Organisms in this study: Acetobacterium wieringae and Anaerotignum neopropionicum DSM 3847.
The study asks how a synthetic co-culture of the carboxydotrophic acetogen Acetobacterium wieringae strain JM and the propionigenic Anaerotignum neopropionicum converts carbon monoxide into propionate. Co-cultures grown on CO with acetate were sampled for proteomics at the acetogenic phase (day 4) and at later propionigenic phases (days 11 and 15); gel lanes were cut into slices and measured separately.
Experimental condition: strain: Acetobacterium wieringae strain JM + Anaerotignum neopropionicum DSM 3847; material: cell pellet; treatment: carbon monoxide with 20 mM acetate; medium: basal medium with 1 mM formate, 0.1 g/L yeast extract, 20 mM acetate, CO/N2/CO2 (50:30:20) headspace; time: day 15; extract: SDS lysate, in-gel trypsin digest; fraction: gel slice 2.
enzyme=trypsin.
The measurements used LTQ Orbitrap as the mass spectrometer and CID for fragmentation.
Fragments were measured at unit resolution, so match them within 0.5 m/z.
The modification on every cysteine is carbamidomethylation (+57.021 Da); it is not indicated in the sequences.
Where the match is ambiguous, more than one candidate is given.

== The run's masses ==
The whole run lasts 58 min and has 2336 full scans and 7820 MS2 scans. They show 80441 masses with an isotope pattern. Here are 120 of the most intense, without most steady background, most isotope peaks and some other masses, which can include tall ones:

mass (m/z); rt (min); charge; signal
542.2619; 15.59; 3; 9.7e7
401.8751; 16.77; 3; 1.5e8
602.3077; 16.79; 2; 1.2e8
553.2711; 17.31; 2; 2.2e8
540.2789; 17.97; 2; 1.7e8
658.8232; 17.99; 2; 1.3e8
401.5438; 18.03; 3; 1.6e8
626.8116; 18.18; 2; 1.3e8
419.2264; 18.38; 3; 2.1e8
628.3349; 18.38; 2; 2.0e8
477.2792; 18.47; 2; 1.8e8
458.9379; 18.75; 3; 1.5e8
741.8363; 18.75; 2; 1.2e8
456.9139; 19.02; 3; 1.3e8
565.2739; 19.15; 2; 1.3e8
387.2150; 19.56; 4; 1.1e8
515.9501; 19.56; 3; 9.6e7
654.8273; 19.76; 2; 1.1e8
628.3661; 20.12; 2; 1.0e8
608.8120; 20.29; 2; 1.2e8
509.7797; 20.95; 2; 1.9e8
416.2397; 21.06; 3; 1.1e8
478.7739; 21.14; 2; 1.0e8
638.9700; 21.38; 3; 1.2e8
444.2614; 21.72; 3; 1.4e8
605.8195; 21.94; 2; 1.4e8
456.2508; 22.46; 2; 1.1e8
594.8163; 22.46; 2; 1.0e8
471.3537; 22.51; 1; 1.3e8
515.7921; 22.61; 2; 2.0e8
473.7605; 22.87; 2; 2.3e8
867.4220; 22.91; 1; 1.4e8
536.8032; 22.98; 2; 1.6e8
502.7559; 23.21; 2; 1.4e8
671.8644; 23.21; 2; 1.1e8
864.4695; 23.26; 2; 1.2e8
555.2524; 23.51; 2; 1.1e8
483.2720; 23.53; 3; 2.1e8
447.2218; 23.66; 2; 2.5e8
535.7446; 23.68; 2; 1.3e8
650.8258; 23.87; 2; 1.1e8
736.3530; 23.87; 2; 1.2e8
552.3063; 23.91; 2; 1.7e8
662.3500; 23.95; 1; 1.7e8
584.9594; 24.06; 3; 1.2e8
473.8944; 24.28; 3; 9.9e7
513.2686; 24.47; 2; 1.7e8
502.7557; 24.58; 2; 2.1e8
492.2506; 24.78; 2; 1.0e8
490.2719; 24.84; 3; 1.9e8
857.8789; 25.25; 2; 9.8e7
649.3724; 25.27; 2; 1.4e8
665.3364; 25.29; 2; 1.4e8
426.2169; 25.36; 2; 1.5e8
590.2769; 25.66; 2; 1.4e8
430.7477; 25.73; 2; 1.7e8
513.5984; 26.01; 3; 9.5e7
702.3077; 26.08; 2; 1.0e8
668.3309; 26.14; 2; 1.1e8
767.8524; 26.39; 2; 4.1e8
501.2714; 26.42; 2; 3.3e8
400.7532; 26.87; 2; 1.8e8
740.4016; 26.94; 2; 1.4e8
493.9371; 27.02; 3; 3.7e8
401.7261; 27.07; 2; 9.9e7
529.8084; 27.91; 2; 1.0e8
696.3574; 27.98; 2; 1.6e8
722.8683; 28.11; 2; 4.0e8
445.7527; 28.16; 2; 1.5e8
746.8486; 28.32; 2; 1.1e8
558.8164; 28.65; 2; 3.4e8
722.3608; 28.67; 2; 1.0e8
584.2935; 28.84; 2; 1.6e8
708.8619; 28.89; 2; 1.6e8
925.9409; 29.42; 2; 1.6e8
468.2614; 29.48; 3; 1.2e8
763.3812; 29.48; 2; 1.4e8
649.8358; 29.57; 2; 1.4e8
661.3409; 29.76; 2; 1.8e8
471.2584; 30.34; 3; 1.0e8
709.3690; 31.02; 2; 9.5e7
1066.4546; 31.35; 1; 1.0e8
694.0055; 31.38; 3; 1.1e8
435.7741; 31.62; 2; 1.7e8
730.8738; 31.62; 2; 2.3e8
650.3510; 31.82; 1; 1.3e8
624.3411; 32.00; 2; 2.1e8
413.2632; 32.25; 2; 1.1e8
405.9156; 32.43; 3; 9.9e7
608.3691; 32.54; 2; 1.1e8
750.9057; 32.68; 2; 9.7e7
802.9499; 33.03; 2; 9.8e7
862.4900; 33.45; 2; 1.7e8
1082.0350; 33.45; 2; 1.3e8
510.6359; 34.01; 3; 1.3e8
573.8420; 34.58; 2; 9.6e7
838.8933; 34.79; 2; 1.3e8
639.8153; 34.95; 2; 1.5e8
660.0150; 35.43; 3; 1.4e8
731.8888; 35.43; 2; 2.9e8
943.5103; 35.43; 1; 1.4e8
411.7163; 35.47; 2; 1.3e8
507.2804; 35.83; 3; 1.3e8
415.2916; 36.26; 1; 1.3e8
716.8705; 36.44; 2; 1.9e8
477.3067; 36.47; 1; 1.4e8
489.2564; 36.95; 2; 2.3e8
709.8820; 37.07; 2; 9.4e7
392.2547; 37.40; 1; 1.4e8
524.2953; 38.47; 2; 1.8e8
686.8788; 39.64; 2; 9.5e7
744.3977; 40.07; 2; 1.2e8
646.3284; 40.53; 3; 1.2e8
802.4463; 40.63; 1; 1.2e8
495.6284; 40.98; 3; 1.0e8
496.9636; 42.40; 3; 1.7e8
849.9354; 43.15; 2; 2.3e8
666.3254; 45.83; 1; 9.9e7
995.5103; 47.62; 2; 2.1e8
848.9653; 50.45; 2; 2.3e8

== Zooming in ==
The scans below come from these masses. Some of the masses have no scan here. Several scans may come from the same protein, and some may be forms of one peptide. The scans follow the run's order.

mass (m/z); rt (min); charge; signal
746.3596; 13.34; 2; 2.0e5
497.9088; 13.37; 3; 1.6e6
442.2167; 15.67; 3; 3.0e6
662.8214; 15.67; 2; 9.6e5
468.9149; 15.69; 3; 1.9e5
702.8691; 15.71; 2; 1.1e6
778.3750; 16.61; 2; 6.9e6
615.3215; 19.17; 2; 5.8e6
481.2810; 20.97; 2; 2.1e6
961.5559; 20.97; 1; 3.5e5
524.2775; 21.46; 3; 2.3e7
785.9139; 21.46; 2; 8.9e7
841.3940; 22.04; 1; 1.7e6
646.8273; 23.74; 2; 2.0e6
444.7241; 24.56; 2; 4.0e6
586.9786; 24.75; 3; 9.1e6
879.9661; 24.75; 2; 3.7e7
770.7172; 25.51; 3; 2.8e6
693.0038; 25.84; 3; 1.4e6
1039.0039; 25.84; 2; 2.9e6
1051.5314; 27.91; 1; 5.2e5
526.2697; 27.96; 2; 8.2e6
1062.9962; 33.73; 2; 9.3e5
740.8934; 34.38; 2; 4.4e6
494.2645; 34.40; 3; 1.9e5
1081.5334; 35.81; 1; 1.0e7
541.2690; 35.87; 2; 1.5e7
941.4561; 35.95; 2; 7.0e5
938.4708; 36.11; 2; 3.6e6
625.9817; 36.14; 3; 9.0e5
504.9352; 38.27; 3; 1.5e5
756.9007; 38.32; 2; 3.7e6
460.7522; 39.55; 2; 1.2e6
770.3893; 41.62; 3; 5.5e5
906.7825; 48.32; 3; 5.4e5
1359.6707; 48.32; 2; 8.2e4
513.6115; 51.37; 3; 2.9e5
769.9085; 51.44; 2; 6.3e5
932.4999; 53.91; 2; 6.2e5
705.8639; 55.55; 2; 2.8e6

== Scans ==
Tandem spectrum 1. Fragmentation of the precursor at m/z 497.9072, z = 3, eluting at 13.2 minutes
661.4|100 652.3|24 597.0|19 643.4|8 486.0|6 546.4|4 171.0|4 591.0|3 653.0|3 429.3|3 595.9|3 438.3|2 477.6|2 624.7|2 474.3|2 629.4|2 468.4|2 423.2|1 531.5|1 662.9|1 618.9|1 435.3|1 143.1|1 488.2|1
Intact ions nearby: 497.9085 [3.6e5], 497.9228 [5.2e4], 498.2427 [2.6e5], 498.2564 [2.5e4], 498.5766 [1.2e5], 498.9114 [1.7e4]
Matched peaks: 171.0 (b2), 429.3 (y7-H2O^2), 438.3 (y7^2), 546.4 (y9^2), 597.0 (y10^2), 652.3 (y11-H2O^2), 661.4 (y11^2)
Best hit: AVETTDTTHM(ox)TLR
ID confidence: 0.90
Protein: Clostridial hydrophobic W (FXB42_07820, A0A5D0WNU2, Acetobacterium wieringae)

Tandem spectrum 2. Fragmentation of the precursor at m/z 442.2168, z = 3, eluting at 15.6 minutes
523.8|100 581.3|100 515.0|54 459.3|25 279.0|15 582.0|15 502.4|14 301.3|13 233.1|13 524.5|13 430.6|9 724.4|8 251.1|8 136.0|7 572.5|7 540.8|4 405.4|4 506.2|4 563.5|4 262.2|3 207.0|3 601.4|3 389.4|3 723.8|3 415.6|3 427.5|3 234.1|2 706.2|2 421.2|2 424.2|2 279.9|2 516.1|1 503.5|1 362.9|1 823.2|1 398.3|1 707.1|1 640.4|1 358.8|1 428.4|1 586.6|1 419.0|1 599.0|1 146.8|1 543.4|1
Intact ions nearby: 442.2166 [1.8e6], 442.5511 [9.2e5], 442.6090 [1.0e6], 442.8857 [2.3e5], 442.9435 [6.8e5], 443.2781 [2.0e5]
Matched peaks: 251.1 (a2), 279.0 (b2), 301.3 (y5^2), 389.4 (y3), 459.3 (y8^2), 502.4 (y4), 503.5 (y4+i), 515.0 (y9-H2O^2), 523.8 (y9^2), 572.5 (y10-H2O^2), 581.3 (y10^2), 601.4 (y5), 724.4 (b6)
Best hit: YDESNDVLNKK
ID confidence: 0.99
Protein: DUF362 domain-containing protein (FXB42_16170, A0A5D0WH40, Acetobacterium wieringae)

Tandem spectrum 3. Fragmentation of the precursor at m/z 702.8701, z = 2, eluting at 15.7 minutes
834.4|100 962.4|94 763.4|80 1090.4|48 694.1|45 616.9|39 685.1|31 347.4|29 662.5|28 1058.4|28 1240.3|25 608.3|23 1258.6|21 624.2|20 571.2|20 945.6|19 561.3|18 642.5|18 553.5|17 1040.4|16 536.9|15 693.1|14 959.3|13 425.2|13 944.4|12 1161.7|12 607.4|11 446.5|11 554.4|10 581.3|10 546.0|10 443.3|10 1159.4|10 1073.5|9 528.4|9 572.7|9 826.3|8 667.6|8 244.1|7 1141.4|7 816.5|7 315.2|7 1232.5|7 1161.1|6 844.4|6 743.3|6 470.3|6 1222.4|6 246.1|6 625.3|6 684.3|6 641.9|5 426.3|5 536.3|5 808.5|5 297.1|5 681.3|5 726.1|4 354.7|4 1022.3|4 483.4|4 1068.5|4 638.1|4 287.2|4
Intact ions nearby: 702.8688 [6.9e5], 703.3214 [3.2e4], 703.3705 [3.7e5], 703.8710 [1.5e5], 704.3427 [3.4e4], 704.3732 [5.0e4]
Matched peaks: 244.1 (b3), 246.1 (y2), 287.2 (a4), 297.1 (b4-H2O), 315.2 (b4), 347.4 (y3), 425.2 (b5-H2O), 443.3 (b5), 446.5 (y4), 536.9 (y10-H2O^2), 546.0 (y10^2), 561.3 (y5), 571.2 (b6), 581.3 (y11^2), 616.9 (y12^2), 624.2 (b7-H2O), 642.5 (b7), 662.5 (y6), 694.1 (precursor-H2O^2), 743.3 (b8), 763.4 (y7), 826.3 (b9-H2O), 834.4 (y8), 844.4 (b9), 944.4 (y9-H2O), 959.3 (b10), 962.4 (y9), 1040.4 (b11-H2O), 1058.4 (b11), 1073.5 (y10-NH3), 1090.4 (y10), 1141.4 (b12-H2O), 1159.4 (b12), 1161.7 (y11), 1232.5 (y12), 1258.6 (b13)
Best hit: TAAAQQATTDVTVK
ID confidence: 0.99
Protein: Clostridial hydrophobic W (FXB42_07820, A0A5D0WNU2, Acetobacterium wieringae)

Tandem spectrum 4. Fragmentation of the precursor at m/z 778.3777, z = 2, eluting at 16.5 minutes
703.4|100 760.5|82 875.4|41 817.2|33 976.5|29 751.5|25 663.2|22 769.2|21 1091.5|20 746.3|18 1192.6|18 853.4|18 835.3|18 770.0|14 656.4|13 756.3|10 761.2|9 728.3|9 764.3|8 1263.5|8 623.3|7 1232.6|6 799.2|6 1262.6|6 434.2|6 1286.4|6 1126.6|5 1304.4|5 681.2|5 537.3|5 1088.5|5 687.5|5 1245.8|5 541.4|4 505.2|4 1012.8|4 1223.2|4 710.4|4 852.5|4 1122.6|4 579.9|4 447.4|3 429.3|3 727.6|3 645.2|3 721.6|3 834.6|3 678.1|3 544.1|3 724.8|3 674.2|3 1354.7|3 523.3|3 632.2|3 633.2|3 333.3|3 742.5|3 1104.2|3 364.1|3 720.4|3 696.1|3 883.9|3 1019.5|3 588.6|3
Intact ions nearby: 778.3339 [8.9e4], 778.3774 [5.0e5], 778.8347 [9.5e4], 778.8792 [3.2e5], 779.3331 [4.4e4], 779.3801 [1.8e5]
Matched peaks: 333.3 (y3), 364.1 (b3), 434.2 (y4), 505.2 (y5), 663.2 (b6-H2O), 681.2 (b6), 703.4 (y7), 764.3 (b7-H2O), 769.2 (precursor-H2O^2), 835.3 (b8-H2O), 853.4 (b8), 875.4 (y9), 976.5 (y10), 1091.5 (y11), 1122.6 (b11), 1192.6 (y12), 1263.5 (y13)
Best hit: EYATDTTAPTATVSK
ID confidence: 0.99
Protein: Clostridial hydrophobic W (FXB42_07820, A0A5D0WNU2, Acetobacterium wieringae)

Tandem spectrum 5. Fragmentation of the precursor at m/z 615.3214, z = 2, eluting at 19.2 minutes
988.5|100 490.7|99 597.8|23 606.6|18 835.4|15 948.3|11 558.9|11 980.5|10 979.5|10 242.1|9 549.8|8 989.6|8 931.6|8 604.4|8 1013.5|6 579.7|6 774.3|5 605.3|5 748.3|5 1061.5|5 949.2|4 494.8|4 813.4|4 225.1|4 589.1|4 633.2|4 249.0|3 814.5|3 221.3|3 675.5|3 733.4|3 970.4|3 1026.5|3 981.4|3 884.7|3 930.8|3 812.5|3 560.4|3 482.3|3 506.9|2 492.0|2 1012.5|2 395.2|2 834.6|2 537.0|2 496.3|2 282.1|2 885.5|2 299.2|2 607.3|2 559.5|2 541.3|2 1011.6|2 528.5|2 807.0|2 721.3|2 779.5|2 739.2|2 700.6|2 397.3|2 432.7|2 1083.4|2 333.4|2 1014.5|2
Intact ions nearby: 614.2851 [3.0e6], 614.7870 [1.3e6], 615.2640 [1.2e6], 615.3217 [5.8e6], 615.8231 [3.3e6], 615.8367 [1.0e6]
Matched peaks: 225.1 (b2-NH3), 242.1 (b2), 282.1 (b3-NH3), 494.8 (y10^2), 549.8 (y11-H2O^2), 558.9 (y11^2), 604.4 (y6), 606.6 (precursor-H2O^2), 733.4 (y7), 931.6 (y9), 970.4 (y10-H2O), 988.5 (y10), 989.6 (y10+i), 1026.5 (b10)
Best hit: IQGPTELGTEGK
ID confidence: 0.99
Protein: Clostridial hydrophobic W (FXB42_07820, A0A5D0WNU2, Acetobacterium wieringae)

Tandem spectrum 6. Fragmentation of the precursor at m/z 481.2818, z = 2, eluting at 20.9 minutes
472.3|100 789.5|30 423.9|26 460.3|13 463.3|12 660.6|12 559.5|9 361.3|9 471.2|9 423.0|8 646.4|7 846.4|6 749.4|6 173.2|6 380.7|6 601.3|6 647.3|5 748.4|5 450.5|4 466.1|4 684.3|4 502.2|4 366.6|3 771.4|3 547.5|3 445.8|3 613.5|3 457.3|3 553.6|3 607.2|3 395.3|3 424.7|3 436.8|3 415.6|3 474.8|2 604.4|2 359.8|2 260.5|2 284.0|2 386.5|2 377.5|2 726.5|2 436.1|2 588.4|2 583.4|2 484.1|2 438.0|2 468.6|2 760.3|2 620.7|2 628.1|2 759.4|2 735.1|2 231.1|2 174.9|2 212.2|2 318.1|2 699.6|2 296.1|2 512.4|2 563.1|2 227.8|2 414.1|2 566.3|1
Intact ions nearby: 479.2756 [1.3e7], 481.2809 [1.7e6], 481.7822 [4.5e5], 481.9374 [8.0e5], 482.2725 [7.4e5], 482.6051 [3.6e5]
Matched peaks: 173.2 (b2), 361.3 (y3), 395.3 (y7^2), 445.8 (y8^2), 460.3 (y4), 472.3 (precursor-H2O^2), 502.2 (b5), 559.5 (y5), 583.4 (b6-H2O), 601.3 (b6), 660.6 (y6), 684.3 (b7-H2O), 771.4 (y7-H2O), 789.5 (y7)
Best hit: ATETVVTLK
ID confidence: 0.99
Protein: Clostridial hydrophobic W (FXB42_07820, A0A5D0WNU2, Acetobacterium wieringae)

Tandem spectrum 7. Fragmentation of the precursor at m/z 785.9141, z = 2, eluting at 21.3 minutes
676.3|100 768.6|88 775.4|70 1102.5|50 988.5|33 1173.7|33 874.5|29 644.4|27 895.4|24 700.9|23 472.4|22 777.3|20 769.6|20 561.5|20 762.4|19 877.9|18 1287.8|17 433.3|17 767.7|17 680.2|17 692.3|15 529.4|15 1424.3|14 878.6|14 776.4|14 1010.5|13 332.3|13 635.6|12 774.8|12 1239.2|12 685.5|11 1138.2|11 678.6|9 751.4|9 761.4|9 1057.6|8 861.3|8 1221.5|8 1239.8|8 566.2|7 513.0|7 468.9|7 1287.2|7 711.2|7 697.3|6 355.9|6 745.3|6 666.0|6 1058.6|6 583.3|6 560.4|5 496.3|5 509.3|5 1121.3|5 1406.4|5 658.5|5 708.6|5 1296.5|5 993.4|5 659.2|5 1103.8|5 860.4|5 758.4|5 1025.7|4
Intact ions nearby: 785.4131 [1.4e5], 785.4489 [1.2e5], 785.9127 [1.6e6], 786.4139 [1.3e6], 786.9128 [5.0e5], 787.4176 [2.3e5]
Matched peaks: 332.3 (y3), 433.3 (y4), 561.5 (y5), 566.2 (b6-NH3), 583.3 (b6), 644.4 (y12^2), 658.5 (y6-H2O), 676.3 (y6), 680.2 (b7-NH3), 697.3 (b7), 700.9 (y13^2), 758.4 (y7-NH3), 775.4 (y7), 776.4 (y7+i), 874.5 (y8), 878.6 (b9-NH3), 895.4 (b9), 988.5 (y9), 993.4 (b10-NH3), 1010.5 (b10), 1102.5 (y10), 1173.7 (y11), 1221.5 (b12-H2O), 1239.8 (b12), 1287.8 (y12), 1296.5 (b13)
Best hit: VAINANNVVDQTGQK
ID confidence: 0.99
Protein: ABC transporter substrate-binding protein (FXB42_03250, A0A5D0WUP1, Acetobacterium wieringae)

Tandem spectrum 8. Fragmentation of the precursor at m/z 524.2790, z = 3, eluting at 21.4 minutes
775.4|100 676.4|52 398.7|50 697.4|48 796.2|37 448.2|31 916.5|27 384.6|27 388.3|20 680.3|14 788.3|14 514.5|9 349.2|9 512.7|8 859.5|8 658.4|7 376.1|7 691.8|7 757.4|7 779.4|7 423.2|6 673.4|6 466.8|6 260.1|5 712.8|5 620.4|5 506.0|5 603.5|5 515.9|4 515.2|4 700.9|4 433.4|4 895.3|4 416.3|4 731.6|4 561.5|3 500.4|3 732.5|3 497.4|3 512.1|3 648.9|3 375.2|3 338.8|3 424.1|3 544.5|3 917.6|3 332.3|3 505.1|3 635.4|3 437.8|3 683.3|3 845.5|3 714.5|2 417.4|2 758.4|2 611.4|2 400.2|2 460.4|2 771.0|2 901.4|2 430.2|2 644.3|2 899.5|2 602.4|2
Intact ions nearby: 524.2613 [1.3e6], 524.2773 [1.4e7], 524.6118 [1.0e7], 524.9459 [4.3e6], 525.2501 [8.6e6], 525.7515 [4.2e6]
Same neutral mass as scan 7, at another charge and at about the same time. Recurring here: that scan's b7, y3, y4, y6 and y7.
Matched peaks: 332.3 (y3), 349.2 (b7^2), 388.3 (y7^2), 398.7 (b8^2), 433.4 (y4), 448.2 (b9^2), 676.4 (y6), 680.3 (b7-NH3), 697.4 (b7), 775.4 (y7), 796.2 (b8)
Best hit: VAINANNVVDQTGQK
ID confidence: 0.99
Protein: ABC transporter substrate-binding protein (FXB42_03250, A0A5D0WUP1, Acetobacterium wieringae)

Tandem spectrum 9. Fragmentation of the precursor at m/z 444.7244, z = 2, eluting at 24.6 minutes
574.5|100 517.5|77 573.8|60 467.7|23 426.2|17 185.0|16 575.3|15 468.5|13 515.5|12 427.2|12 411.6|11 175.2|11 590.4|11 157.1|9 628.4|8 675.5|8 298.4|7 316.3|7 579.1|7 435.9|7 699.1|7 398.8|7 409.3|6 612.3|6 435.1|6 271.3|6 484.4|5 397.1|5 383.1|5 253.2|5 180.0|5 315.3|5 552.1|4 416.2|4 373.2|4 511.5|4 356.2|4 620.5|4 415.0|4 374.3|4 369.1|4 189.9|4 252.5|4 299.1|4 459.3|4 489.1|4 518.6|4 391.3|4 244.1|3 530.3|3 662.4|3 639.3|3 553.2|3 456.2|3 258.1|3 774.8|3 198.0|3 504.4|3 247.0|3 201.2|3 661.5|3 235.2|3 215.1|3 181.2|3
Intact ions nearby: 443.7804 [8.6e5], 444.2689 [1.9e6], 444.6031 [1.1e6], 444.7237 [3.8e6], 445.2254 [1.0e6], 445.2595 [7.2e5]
Matched peaks: 271.3 (a4), 299.1 (b4), 515.5 (b6), 590.4 (y6), 628.4 (b7)
Best hit: GAGITDLAGN
ID confidence: 0.55
Next best: something unlisted (0.45)
Protein: Clostridial hydrophobic W (FXB42_07820, A0A5D0WNU2, Acetobacterium wieringae), if the peptide is right

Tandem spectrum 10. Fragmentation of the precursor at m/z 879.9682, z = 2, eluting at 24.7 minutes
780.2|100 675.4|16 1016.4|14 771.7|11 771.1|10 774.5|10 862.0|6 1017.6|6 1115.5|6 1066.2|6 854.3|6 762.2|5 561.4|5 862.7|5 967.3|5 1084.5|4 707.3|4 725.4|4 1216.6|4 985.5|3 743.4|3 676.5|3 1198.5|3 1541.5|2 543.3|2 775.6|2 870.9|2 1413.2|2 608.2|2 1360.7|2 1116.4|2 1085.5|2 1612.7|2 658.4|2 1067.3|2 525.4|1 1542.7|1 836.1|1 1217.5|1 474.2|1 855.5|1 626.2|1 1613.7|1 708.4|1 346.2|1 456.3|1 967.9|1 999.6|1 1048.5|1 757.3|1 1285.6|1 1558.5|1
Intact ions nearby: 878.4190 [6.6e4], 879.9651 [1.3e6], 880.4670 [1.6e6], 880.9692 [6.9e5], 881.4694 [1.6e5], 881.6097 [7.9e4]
Matched peaks: 346.2 (y3), 474.2 (y4), 561.4 (y5), 675.4 (y6), 676.5 (y6+i), 725.4 (b8-H2O), 743.4 (b8), 771.1 (y15-H2O^2), 774.5 (y7), 775.6 (y7+i), 780.2 (y15^2), 854.3 (b9-H2O), 855.5 (b9-H2O+i), 870.9 (precursor-H2O^2), 985.5 (b10), 1016.4 (y9), 1017.6 (y9+i), 1084.5 (b11), 1085.5 (b11+i), 1115.5 (y10), 1116.4 (y10+i), 1216.6 (y11), 1217.5 (y11+i), 1360.7 (y13)
Best hit: SLPTGSTVEIVNSQQAK
ID confidence: 0.99
Protein: Clostridial hydrophobic W (FXB42_07820, A0A5D0WNU2, Acetobacterium wieringae)

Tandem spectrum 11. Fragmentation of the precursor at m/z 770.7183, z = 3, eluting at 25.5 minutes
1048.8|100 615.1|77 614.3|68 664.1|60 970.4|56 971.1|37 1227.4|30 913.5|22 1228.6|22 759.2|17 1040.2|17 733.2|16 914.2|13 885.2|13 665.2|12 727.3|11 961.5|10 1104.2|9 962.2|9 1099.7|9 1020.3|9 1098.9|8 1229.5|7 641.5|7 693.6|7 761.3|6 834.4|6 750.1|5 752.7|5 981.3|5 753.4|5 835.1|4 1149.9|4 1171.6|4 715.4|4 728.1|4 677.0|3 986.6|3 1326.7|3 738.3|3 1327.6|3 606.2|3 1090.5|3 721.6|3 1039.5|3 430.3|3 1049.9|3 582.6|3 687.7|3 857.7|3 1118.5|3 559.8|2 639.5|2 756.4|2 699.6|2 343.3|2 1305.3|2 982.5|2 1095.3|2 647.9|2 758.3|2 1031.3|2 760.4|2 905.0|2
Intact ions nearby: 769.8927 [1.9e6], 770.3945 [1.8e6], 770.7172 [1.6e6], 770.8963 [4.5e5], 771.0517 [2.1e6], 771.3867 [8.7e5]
Matched peaks: 559.8 (y10^2), 677.0 (y12^2), 727.3 (y13^2), 733.2 (y21^3), 758.3 (b8), 834.4 (y15^2), 885.2 (y16^2), 913.5 (y17^2), 961.5 (y18-H2O^2), 970.4 (y18^2), 1020.3 (y19^2), 1048.8 (y20^2), 1098.9 (y21^2), 1118.5 (y10)
Best hit: ITGVNGTDVTAYHSINNAATYK
ID confidence: 0.99
Protein: Clostridial hydrophobic W (FXB42_07820, A0A5D0WNU2, Acetobacterium wieringae)

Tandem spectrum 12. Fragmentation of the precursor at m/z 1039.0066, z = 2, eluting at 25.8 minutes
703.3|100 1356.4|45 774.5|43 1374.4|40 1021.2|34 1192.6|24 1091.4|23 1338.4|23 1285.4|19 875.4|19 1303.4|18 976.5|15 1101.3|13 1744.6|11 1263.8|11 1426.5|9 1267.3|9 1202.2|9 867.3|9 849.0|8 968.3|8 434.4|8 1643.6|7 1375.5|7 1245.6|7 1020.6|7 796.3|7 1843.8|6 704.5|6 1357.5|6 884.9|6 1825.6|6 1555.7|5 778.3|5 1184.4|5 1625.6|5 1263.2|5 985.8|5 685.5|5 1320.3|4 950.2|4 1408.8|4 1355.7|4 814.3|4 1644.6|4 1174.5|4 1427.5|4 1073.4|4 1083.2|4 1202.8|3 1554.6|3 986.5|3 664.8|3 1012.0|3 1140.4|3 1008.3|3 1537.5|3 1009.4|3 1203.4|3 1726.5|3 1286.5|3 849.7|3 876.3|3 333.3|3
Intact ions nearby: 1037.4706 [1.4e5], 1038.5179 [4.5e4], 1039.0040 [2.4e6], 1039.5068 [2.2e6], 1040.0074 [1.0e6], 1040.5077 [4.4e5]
Compared with scan 4, this peptide measures about 521.26 Da heavier. Shared peaks include scan 4's y3, y4, y7, y9, y10, y11, y12 and y13. Shifted by that mass: that scan's b6 to 1202.2 (b11 here), b8 to 1374.4 (b13 here), b11 to 1643.6 (b16 here).
Matched peaks: 333.3 (y3), 434.4 (y4), 703.3 (y7), 704.5 (y7+i), 774.5 (y8), 778.3 (y15^2), 796.3 (b7-H2O), 814.3 (b7), 867.3 (b8-H2O), 875.4 (y9), 876.3 (y9+i), 968.3 (b9-H2O), 976.5 (y10), 986.5 (b9), 1083.2 (b10-H2O), 1091.4 (y11), 1101.3 (b10), 1184.4 (b11-H2O), 1192.6 (y12), 1202.2 (b11), 1245.6 (y13-H2O), 1263.8 (y13), 1285.4 (b12-H2O), 1286.5 (b12-H2O+i), 1303.4 (b12), 1356.4 (b13-H2O), 1357.5 (b13-H2O+i), 1374.4 (b13), 1375.5 (b13+i), 1426.5 (y14), 1427.5 (y14+i), 1537.5 (y15-H2O), 1554.6 (b15-H2O), 1555.7 (y15), 1625.6 (b16-H2O), 1643.6 (b16), 1644.6 (b16+i), 1726.5 (b17-H2O), 1744.6 (b17), 1843.8 (b18)
Best hit: ATTTFEYATDTTAPTATVSK
ID confidence: 0.99
Protein: Clostridial hydrophobic W (FXB42_07820, A0A5D0WNU2, Acetobacterium wieringae)

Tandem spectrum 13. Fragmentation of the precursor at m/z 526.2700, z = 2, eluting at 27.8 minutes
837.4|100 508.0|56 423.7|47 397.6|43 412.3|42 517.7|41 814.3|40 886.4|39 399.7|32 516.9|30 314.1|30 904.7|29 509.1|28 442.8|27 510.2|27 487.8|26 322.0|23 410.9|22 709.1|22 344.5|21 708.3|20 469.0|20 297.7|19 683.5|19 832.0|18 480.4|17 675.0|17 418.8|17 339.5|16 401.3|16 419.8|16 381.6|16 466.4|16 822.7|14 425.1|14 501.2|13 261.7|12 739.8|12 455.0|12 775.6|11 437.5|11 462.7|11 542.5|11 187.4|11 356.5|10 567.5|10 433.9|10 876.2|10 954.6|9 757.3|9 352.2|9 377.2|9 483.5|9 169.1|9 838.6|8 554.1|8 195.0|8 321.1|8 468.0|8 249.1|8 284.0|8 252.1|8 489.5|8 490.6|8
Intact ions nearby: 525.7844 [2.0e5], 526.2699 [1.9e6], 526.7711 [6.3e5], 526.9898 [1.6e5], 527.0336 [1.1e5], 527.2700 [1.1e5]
Matched peaks: 480.4 (y4), 708.3 (y6), 757.3 (b7), 837.4 (y7), 838.6 (y7+i), 886.4 (b8)
Best hit: TLEEVGKEF
ID confidence: 0.95
Protein: RNA polymerase sigma factor SigA (sigA, A0A1F2PL56, Acetobacterium wieringae)

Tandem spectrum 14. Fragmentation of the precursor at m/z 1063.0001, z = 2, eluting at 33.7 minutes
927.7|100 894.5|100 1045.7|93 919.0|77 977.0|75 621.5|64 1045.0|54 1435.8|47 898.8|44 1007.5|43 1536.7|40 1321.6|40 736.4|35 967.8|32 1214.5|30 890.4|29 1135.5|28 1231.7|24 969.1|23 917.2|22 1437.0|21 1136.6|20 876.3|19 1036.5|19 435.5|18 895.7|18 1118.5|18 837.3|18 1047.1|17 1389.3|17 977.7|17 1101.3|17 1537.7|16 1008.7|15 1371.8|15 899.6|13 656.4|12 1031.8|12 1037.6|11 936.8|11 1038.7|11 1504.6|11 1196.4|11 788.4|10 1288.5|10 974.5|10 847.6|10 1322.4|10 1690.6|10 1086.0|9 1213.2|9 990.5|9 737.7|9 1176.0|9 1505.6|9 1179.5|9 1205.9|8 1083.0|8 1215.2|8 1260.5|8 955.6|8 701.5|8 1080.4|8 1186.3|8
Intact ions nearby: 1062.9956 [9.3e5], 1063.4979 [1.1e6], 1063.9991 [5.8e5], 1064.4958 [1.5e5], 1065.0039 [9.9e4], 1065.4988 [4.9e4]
Matched peaks: 435.5 (y3), 621.5 (y5), 736.4 (y6), 837.3 (y7), 894.5 (y8), 895.7 (y8+i), 898.8 (y16^2), 927.7 (y17^2), 977.0 (y18^2), 990.5 (b10), 1007.5 (y9), 1118.5 (b11), 1135.5 (y10), 1136.6 (y10+i), 1214.5 (b12-NH3), 1231.7 (b12), 1288.5 (b13), 1321.6 (y12), 1322.4 (y12+i), 1371.8 (b14-H2O), 1435.8 (y13), 1504.6 (b15), 1505.6 (b15+i), 1536.7 (y14), 1537.7 (y14+i), 1690.6 (b17)
Best hit: GDVGPYTNGEQLGTDGEFLR
ID confidence: 0.99
Protein: Clostridial hydrophobic W (FXB42_07820, A0A5D0WNU2, Acetobacterium wieringae)

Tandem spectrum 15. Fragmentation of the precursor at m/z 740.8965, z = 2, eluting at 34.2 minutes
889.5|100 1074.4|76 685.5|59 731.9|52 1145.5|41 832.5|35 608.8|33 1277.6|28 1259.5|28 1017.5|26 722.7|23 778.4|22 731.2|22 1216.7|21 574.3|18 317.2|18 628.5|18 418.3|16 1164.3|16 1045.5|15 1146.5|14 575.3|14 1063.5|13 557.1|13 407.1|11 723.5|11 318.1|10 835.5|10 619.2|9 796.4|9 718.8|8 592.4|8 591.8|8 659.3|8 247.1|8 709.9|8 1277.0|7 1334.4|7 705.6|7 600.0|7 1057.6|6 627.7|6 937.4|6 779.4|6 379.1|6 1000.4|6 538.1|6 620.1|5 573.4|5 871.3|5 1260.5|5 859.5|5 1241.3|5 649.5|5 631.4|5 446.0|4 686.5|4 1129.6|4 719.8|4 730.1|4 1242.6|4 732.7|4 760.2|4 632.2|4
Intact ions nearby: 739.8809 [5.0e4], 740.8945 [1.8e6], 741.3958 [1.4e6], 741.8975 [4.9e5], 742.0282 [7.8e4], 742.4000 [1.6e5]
Matched peaks: 247.1 (b2-H2O), 317.2 (y3), 379.1 (a4), 407.1 (b4), 418.3 (y4), 573.4 (y12^2), 574.3 (b6-H2O), 592.4 (b6), 608.8 (y13^2), 628.5 (y6), 631.4 (b7-H2O), 649.5 (b7), 659.3 (y14^2), 685.5 (y7), 686.5 (y7+i), 731.9 (precursor-H2O^2), 778.4 (b8-H2O), 796.4 (b8), 832.5 (y8), 835.5 (b9-H2O), 871.3 (y9-H2O), 889.5 (y9), 1000.4 (y10-NH3), 1017.5 (y10), 1045.5 (b11-H2O), 1057.6 (y11-NH3), 1063.5 (b11), 1074.4 (y11), 1145.5 (y12), 1164.3 (b12), 1216.7 (y13), 1259.5 (b13-H2O), 1277.6 (b13)
Best hit: YTAAGQGFGPLTIGK
ID confidence: 0.99
Protein: ABC transporter substrate-binding protein (FXB42_03250, A0A5D0WUP1, Acetobacterium wieringae)

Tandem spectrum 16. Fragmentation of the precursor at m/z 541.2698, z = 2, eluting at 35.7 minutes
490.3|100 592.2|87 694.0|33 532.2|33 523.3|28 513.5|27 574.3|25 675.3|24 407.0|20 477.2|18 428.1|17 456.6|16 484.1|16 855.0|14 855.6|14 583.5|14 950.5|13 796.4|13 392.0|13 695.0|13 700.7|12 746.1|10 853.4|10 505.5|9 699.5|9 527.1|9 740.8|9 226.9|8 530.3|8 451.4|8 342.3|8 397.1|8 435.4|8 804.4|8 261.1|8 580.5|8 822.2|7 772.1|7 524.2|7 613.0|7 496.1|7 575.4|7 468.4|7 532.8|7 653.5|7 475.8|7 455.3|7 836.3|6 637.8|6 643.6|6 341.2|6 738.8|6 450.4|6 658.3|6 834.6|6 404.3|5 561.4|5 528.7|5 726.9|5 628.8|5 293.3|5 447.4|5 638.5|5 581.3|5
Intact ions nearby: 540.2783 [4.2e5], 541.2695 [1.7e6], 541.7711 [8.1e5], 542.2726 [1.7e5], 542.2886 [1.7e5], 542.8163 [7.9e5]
Against scan 15, this peptide measures about 399.25 Da lighter. The peaks in common include that scan's b4, b6 and b8. Shifted by that mass: scan 15's y9 to 490.3 (y5 here), y11 to 675.3 (y7 here).
Matched peaks: 407.0 (b4), 490.3 (y5), 532.2 (precursor-H2O^2), 574.3 (b6-H2O), 575.4 (b6-H2O+i), 592.2 (b6), 658.3 (y7-NH3), 675.3 (y7), 796.4 (b8), 836.3 (b9-NH3), 853.4 (b9), 950.5 (b10)
Best hit: YTAAGQGFGPL
ID confidence: 0.99
Protein: ABC transporter substrate-binding protein (FXB42_03250, A0A5D0WUP1, Acetobacterium wieringae)

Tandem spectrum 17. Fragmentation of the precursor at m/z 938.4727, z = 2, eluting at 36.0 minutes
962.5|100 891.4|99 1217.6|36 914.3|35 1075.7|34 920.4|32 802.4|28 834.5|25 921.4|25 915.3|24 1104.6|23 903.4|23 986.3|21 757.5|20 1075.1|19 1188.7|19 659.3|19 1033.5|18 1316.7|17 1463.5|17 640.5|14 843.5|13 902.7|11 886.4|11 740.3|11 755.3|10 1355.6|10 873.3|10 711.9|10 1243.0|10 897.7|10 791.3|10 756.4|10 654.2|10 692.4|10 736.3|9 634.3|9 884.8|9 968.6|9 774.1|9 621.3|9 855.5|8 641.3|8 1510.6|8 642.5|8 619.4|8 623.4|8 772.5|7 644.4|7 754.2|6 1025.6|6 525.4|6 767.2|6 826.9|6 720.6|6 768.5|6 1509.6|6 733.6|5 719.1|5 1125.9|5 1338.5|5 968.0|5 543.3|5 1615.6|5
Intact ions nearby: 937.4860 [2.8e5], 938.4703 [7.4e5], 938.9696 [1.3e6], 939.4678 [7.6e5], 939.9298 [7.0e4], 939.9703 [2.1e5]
Matched peaks: 543.3 (b5-NH3), 634.3 (y6), 659.3 (b6), 733.6 (y7), 754.2 (b7-H2O), 755.3 (b7-NH3), 772.5 (b7), 843.5 (b8), 886.4 (a9), 914.3 (b9), 915.3 (b9+i), 962.5 (y10), 1033.5 (y11), 1104.6 (y12), 1217.6 (y13), 1316.7 (y14), 1338.5 (b14-NH3), 1355.6 (b14), 1509.6 (b16-H2O), 1510.6 (b16-NH3)
Best hit: DTNDNVLAAGTAVIATSDK
ID confidence: 0.90
Protein: Clostridial hydrophobic W (FXB42_07820, A0A5D0WNU2, Acetobacterium wieringae)

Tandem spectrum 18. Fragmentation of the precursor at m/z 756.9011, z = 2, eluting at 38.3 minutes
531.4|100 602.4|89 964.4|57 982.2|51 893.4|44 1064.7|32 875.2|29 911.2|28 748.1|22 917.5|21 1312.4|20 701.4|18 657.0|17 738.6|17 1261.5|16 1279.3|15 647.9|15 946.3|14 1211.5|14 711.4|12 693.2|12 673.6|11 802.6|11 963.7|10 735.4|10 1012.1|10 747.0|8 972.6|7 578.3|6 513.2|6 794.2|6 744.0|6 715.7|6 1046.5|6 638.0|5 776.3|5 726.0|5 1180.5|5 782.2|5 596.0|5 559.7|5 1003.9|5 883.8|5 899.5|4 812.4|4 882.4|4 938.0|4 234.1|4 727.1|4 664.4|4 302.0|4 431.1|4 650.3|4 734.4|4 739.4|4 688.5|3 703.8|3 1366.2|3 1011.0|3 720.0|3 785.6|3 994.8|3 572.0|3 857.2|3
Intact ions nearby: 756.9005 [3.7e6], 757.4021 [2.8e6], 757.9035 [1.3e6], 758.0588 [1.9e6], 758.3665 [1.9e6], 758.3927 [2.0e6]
Matched peaks: 234.1 (y2), 302.0 (b3), 431.1 (b4-H2O), 513.2 (y5-H2O), 531.4 (y5), 578.3 (b5-H2O), 602.4 (y6), 647.9 (y12-H2O^2), 657.0 (y12^2), 693.2 (b6-H2O), 701.4 (y7), 711.4 (b6), 748.1 (precursor-H2O^2), 802.6 (y8), 812.4 (b7), 893.4 (b8-H2O), 899.5 (y9-H2O), 917.5 (y9), 964.4 (b9-H2O), 1046.5 (y10-H2O), 1064.7 (y10), 1180.5 (b11), 1211.5 (y11), 1261.5 (b12-H2O)
Best hit: TVTFFDTVAPTVSK
ID confidence: 0.99
Protein: Clostridial hydrophobic W (FXB42_07820, A0A5D0WNU2, Acetobacterium wieringae)

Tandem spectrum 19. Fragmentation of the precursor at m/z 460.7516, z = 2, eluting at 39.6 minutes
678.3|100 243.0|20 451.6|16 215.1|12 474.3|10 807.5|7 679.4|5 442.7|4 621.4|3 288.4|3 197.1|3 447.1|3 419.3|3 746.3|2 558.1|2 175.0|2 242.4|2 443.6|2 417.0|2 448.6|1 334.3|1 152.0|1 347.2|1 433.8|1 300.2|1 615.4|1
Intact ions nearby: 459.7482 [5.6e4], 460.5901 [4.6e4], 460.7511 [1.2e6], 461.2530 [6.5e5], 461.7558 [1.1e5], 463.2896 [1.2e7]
Matched peaks: 215.1 (a2), 243.0 (b2), 288.4 (y2), 419.3 (a4), 447.1 (b4), 451.6 (precursor-H2O^2), 474.3 (y3), 621.4 (y4), 678.3 (y5), 679.4 (y5+i), 746.3 (b6), 807.5 (y6)
Best hit: LEGFWIR
ID confidence: 0.99
Protein: Clostridial hydrophobic W (FXB42_07820, A0A5D0WNU2, Acetobacterium wieringae)

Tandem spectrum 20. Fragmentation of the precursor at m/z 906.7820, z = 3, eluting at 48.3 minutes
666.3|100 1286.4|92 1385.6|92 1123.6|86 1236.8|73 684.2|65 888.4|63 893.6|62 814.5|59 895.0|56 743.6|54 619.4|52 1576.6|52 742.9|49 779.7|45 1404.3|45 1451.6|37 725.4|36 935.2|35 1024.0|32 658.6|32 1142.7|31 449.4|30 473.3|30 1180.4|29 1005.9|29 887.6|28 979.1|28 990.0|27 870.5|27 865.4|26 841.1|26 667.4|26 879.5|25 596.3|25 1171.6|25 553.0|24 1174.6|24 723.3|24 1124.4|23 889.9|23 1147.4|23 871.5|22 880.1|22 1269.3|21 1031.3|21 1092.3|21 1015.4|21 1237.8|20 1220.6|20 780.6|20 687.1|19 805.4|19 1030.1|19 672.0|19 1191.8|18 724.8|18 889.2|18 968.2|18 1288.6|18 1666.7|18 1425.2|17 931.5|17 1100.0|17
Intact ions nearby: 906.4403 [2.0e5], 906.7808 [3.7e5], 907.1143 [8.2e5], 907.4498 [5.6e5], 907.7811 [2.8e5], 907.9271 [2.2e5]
Matched peaks: 473.3 (y4), 725.4 (y7-H2O), 743.6 (y7), 814.5 (y8), 893.6 (b17-H2O^2), 1024.0 (b20^2), 1031.3 (b9-NH3), 1123.6 (b22^2), 1142.7 (y11), 1147.4 (b10), 1171.6 (b23-H2O^2), 1180.4 (b23^2), 1286.4 (b25^2), 1385.6 (y14), 1576.6 (b15)
Best hit: MTEDNLQSEVDAATANITAAQANLVK
ID confidence: 0.90
Protein: Clostridial hydrophobic W (FXB42_07820, A0A5D0WNU2, Acetobacterium wieringae)

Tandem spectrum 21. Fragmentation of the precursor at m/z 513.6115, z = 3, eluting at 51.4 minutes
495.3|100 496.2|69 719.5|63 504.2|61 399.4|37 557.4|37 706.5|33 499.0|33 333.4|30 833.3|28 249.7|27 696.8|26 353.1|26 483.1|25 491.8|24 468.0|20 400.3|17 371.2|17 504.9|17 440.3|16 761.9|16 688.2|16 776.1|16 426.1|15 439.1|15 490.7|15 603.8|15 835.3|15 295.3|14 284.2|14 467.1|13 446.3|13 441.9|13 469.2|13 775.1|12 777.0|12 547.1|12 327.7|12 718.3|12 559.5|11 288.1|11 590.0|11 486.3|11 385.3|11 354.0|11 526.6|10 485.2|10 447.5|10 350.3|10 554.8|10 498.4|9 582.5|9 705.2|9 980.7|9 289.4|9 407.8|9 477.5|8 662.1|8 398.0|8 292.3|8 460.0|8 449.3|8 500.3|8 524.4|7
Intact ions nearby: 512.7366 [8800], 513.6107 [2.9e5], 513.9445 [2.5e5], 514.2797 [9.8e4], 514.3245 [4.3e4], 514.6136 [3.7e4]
Matched peaks: 333.4 (y3), 446.3 (y4), 490.7 (b8^2), 491.8 (y8^2), 557.4 (b5), 559.5 (y5), 603.8 (b10^2 or y10-H2O^2), 696.8 (b12^2 or y12-H2O^2), 706.5 (y6)
Best hit: KADEIFEFLLGEK
ID confidence: 0.99
Protein: ABC transporter substrate-binding protein (FXB42_03250, A0A5D0WUP1, Acetobacterium wieringae)

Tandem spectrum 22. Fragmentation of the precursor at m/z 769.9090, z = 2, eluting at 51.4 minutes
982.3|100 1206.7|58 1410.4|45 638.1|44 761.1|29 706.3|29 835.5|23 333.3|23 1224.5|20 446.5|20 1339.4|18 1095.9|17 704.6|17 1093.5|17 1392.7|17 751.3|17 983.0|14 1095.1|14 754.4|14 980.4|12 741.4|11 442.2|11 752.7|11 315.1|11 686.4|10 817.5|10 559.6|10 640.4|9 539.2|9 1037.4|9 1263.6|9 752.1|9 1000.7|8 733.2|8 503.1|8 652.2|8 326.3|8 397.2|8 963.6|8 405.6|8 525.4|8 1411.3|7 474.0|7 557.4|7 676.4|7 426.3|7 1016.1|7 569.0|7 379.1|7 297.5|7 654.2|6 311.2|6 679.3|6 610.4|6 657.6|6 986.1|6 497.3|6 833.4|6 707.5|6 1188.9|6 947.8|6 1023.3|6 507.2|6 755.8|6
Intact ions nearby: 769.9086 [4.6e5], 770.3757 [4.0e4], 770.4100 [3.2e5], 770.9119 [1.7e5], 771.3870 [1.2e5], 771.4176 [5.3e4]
Same neutral mass as scan 21, in a different charge state and at about the same time. Recurring here: that scan's b5, y3 and y6.
Matched peaks: 315.1 (b3), 333.3 (y3), 426.3 (b4-H2O), 539.2 (b5-H2O), 557.4 (b5), 676.4 (a6), 686.4 (b6-H2O), 704.6 (b6), 706.3 (y6), 707.5 (y6+i), 761.1 (precursor-H2O^2), 817.5 (y7-H2O), 833.4 (b7), 835.5 (y7), 963.6 (b8-NH3), 980.4 (b8), 982.3 (y8), 1093.5 (b9), 1206.7 (b10), 1224.5 (y10), 1263.6 (b11), 1339.4 (y11), 1392.7 (b12), 1410.4 (y12), 1411.3 (y12+i)
Best hit: KADEIFEFLLGEK
ID confidence: 0.99
Protein: ABC transporter substrate-binding protein (FXB42_03250, A0A5D0WUP1, Acetobacterium wieringae)

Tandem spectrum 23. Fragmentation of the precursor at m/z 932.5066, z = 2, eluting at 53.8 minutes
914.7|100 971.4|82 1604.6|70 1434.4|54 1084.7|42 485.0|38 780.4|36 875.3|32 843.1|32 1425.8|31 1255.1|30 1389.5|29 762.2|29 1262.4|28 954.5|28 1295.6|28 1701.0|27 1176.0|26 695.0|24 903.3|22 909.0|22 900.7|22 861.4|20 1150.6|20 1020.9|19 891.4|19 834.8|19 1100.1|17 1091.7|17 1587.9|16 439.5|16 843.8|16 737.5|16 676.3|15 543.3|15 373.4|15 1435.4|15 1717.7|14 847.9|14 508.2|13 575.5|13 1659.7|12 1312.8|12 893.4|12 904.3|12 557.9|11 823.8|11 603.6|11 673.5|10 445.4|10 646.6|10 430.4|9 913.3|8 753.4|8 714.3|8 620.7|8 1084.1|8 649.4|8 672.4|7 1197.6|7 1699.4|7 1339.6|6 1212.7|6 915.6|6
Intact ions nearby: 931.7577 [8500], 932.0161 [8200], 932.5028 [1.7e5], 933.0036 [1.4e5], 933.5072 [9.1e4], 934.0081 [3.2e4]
Matched peaks: 373.4 (y3), 430.4 (y4), 543.3 (y5), 649.4 (b6-H2O), 714.3 (y7), 762.2 (b7-H2O), 780.4 (b7), 843.1 (y8), 875.3 (b8-H2O), 893.4 (b8), 954.5 (y9-NH3), 971.4 (y9), 1084.7 (y10), 1150.6 (b10), 1197.6 (y11), 1295.6 (y12-NH3), 1312.8 (y12), 1425.8 (y13), 1434.4 (b13), 1435.4 (b13+i), 1604.6 (b15), 1659.7 (y15), 1717.7 (b16)
Best hit: GM(ox)SFLDLIQEGNLGLIK
ID confidence: 0.90
Protein: RNA polymerase sigma factor SigA (sigA, A0A1F2PL56, Acetobacterium wieringae)

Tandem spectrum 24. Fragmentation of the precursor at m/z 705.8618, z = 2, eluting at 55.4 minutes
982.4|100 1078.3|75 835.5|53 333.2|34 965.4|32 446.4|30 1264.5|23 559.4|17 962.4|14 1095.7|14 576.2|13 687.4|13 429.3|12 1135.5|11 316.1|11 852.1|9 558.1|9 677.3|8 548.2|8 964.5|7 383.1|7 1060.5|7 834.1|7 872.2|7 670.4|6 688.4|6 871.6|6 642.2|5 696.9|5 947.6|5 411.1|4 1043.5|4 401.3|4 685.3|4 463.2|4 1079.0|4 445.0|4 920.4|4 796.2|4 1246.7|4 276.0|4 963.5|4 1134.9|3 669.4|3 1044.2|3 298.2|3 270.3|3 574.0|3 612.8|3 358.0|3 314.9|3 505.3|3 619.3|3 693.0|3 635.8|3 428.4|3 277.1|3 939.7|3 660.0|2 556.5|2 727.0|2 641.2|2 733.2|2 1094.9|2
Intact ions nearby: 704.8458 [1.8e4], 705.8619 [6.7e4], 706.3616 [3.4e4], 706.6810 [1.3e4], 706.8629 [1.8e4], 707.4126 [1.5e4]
Against scan 22, this peptide measures about 128.09 Da lighter. Shared peaks include that scan's y3, y7 and y8. Moved by the same mass: scan 22's b5 to 429.3 (b4 here), b6 to 576.2 (b5 here), b8 to 852.1 (b7 here), b9 to 965.4 (b8 here), b10 to 1078.3 (b9 here).
Matched peaks: 276.0 (y2), 316.1 (b3), 333.2 (y3), 401.3 (a4), 411.1 (b4-H2O), 429.3 (b4), 446.4 (y4), 558.1 (b5-H2O), 559.4 (y5), 576.2 (b5), 670.4 (y11^2), 677.3 (a6), 687.4 (b6-H2O), 696.9 (precursor-H2O^2), 835.5 (y7), 852.1 (b7), 964.5 (y8-H2O), 965.4 (b8), 982.4 (y8), 1060.5 (b9-H2O), 1078.3 (b9), 1095.7 (y9), 1135.5 (b10), 1246.7 (b11-H2O), 1264.5 (b11)
Best hit: ADEIFEFLLGEK
ID confidence: 0.99
Protein: ABC transporter substrate-binding protein (FXB42_03250, A0A5D0WUP1, Acetobacterium wieringae)

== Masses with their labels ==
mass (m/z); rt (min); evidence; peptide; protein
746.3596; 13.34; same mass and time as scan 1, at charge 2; AVETTDTTHM(ox)TLR; Clostridial hydrophobic W (A0A5D0WNU2)
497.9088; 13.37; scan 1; AVETTDTTHM(ox)TLR; Clostridial hydrophobic W (A0A5D0WNU2)
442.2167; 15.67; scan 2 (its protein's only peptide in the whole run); YDESNDVLNKK; DUF362 domain-containing protein (A0A5D0WH40) (rests on one peptide)
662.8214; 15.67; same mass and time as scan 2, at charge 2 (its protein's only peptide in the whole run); YDESNDVLNKK; DUF362 domain-containing protein (A0A5D0WH40) (rests on one peptide)
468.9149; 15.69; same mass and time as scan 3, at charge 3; TAAAQQATTDVTVK; Clostridial hydrophobic W (A0A5D0WNU2)
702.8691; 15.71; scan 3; TAAAQQATTDVTVK; Clostridial hydrophobic W (A0A5D0WNU2)
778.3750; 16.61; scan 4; EYATDTTAPTATVSK; Clostridial hydrophobic W (A0A5D0WNU2)
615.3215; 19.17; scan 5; IQGPTELGTEGK; Clostridial hydrophobic W (A0A5D0WNU2)
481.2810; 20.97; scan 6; ATETVVTLK; Clostridial hydrophobic W (A0A5D0WNU2)
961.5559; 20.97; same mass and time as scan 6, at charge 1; ATETVVTLK; Clostridial hydrophobic W (A0A5D0WNU2)
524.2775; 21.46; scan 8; VAINANNVVDQTGQK; ABC transporter substrate-binding protein (A0A5D0WUP1)
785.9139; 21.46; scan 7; VAINANNVVDQTGQK; ABC transporter substrate-binding protein (A0A5D0WUP1)
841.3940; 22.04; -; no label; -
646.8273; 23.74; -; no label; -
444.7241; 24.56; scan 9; GAGITDLAGN (uncertain); Clostridial hydrophobic W (A0A5D0WNU2), if the peptide is right
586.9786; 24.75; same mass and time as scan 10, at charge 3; SLPTGSTVEIVNSQQAK; Clostridial hydrophobic W (A0A5D0WNU2)
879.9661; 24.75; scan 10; SLPTGSTVEIVNSQQAK; Clostridial hydrophobic W (A0A5D0WNU2)
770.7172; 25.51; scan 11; ITGVNGTDVTAYHSINNAATYK; Clostridial hydrophobic W (A0A5D0WNU2)
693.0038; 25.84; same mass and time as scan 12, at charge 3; ATTTFEYATDTTAPTATVSK; Clostridial hydrophobic W (A0A5D0WNU2)
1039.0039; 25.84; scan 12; ATTTFEYATDTTAPTATVSK; Clostridial hydrophobic W (A0A5D0WNU2)
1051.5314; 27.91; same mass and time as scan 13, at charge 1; TLEEVGKEF; sigA
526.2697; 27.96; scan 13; TLEEVGKEF; sigA
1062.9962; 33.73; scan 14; GDVGPYTNGEQLGTDGEFLR; Clostridial hydrophobic W (A0A5D0WNU2)
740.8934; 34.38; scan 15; YTAAGQGFGPLTIGK; ABC transporter substrate-binding protein (A0A5D0WUP1)
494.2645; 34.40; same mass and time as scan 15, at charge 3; YTAAGQGFGPLTIGK; ABC transporter substrate-binding protein (A0A5D0WUP1)
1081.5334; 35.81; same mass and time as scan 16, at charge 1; YTAAGQGFGPL; ABC transporter substrate-binding protein (A0A5D0WUP1)
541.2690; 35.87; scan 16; YTAAGQGFGPL; ABC transporter substrate-binding protein (A0A5D0WUP1)
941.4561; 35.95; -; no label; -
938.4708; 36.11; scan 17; DTNDNVLAAGTAVIATSDK; Clostridial hydrophobic W (A0A5D0WNU2)
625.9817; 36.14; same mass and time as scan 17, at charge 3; DTNDNVLAAGTAVIATSDK; Clostridial hydrophobic W (A0A5D0WNU2)
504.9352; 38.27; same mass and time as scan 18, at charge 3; TVTFFDTVAPTVSK; Clostridial hydrophobic W (A0A5D0WNU2)
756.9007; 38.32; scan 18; TVTFFDTVAPTVSK; Clostridial hydrophobic W (A0A5D0WNU2)
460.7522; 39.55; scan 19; LEGFWIR; Clostridial hydrophobic W (A0A5D0WNU2)
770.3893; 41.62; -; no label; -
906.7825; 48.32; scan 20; MTEDNLQSEVDAATANITAAQANLVK; Clostridial hydrophobic W (A0A5D0WNU2)
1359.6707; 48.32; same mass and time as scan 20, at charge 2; MTEDNLQSEVDAATANITAAQANLVK; Clostridial hydrophobic W (A0A5D0WNU2)
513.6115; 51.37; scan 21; KADEIFEFLLGEK; ABC transporter substrate-binding protein (A0A5D0WUP1)
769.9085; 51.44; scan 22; KADEIFEFLLGEK; ABC transporter substrate-binding protein (A0A5D0WUP1)
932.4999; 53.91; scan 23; GM(ox)SFLDLIQEGNLGLIK; sigA
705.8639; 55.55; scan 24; ADEIFEFLLGEK; ABC transporter substrate-binding protein (A0A5D0WUP1)

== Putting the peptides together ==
- Scans 1, 3, 4, 5, 6, 10, 11, 12, 14, 17, 18, 19 and 20: 13 peptides of Clostridial hydrophobic W (FXB42_07820, A0A5D0WNU2, Acetobacterium wieringae). These scans cover residues 71-82, 86-92, 163-182, 229-254, 315-328, 344-357, 431-459, 466-487, 718-734, 900-912 and 969-987 of its 1113 residues. Scan 9 may belong here too.
- Scans 7, 8, 15, 16, 21, 22 and 24: 5 peptides of ABC transporter substrate-binding protein (FXB42_03250, A0A5D0WUP1, Acetobacterium wieringae). These scans cover residues 227-241, 331-343 and 348-362 of its 362 residues.
- Scans 13 and 23: 2 peptides of RNA polymerase sigma factor SigA (sigA, A0A1F2PL56, Acetobacterium wieringae). These scans cover residues 169-185 and 343-351 of its 383 residues.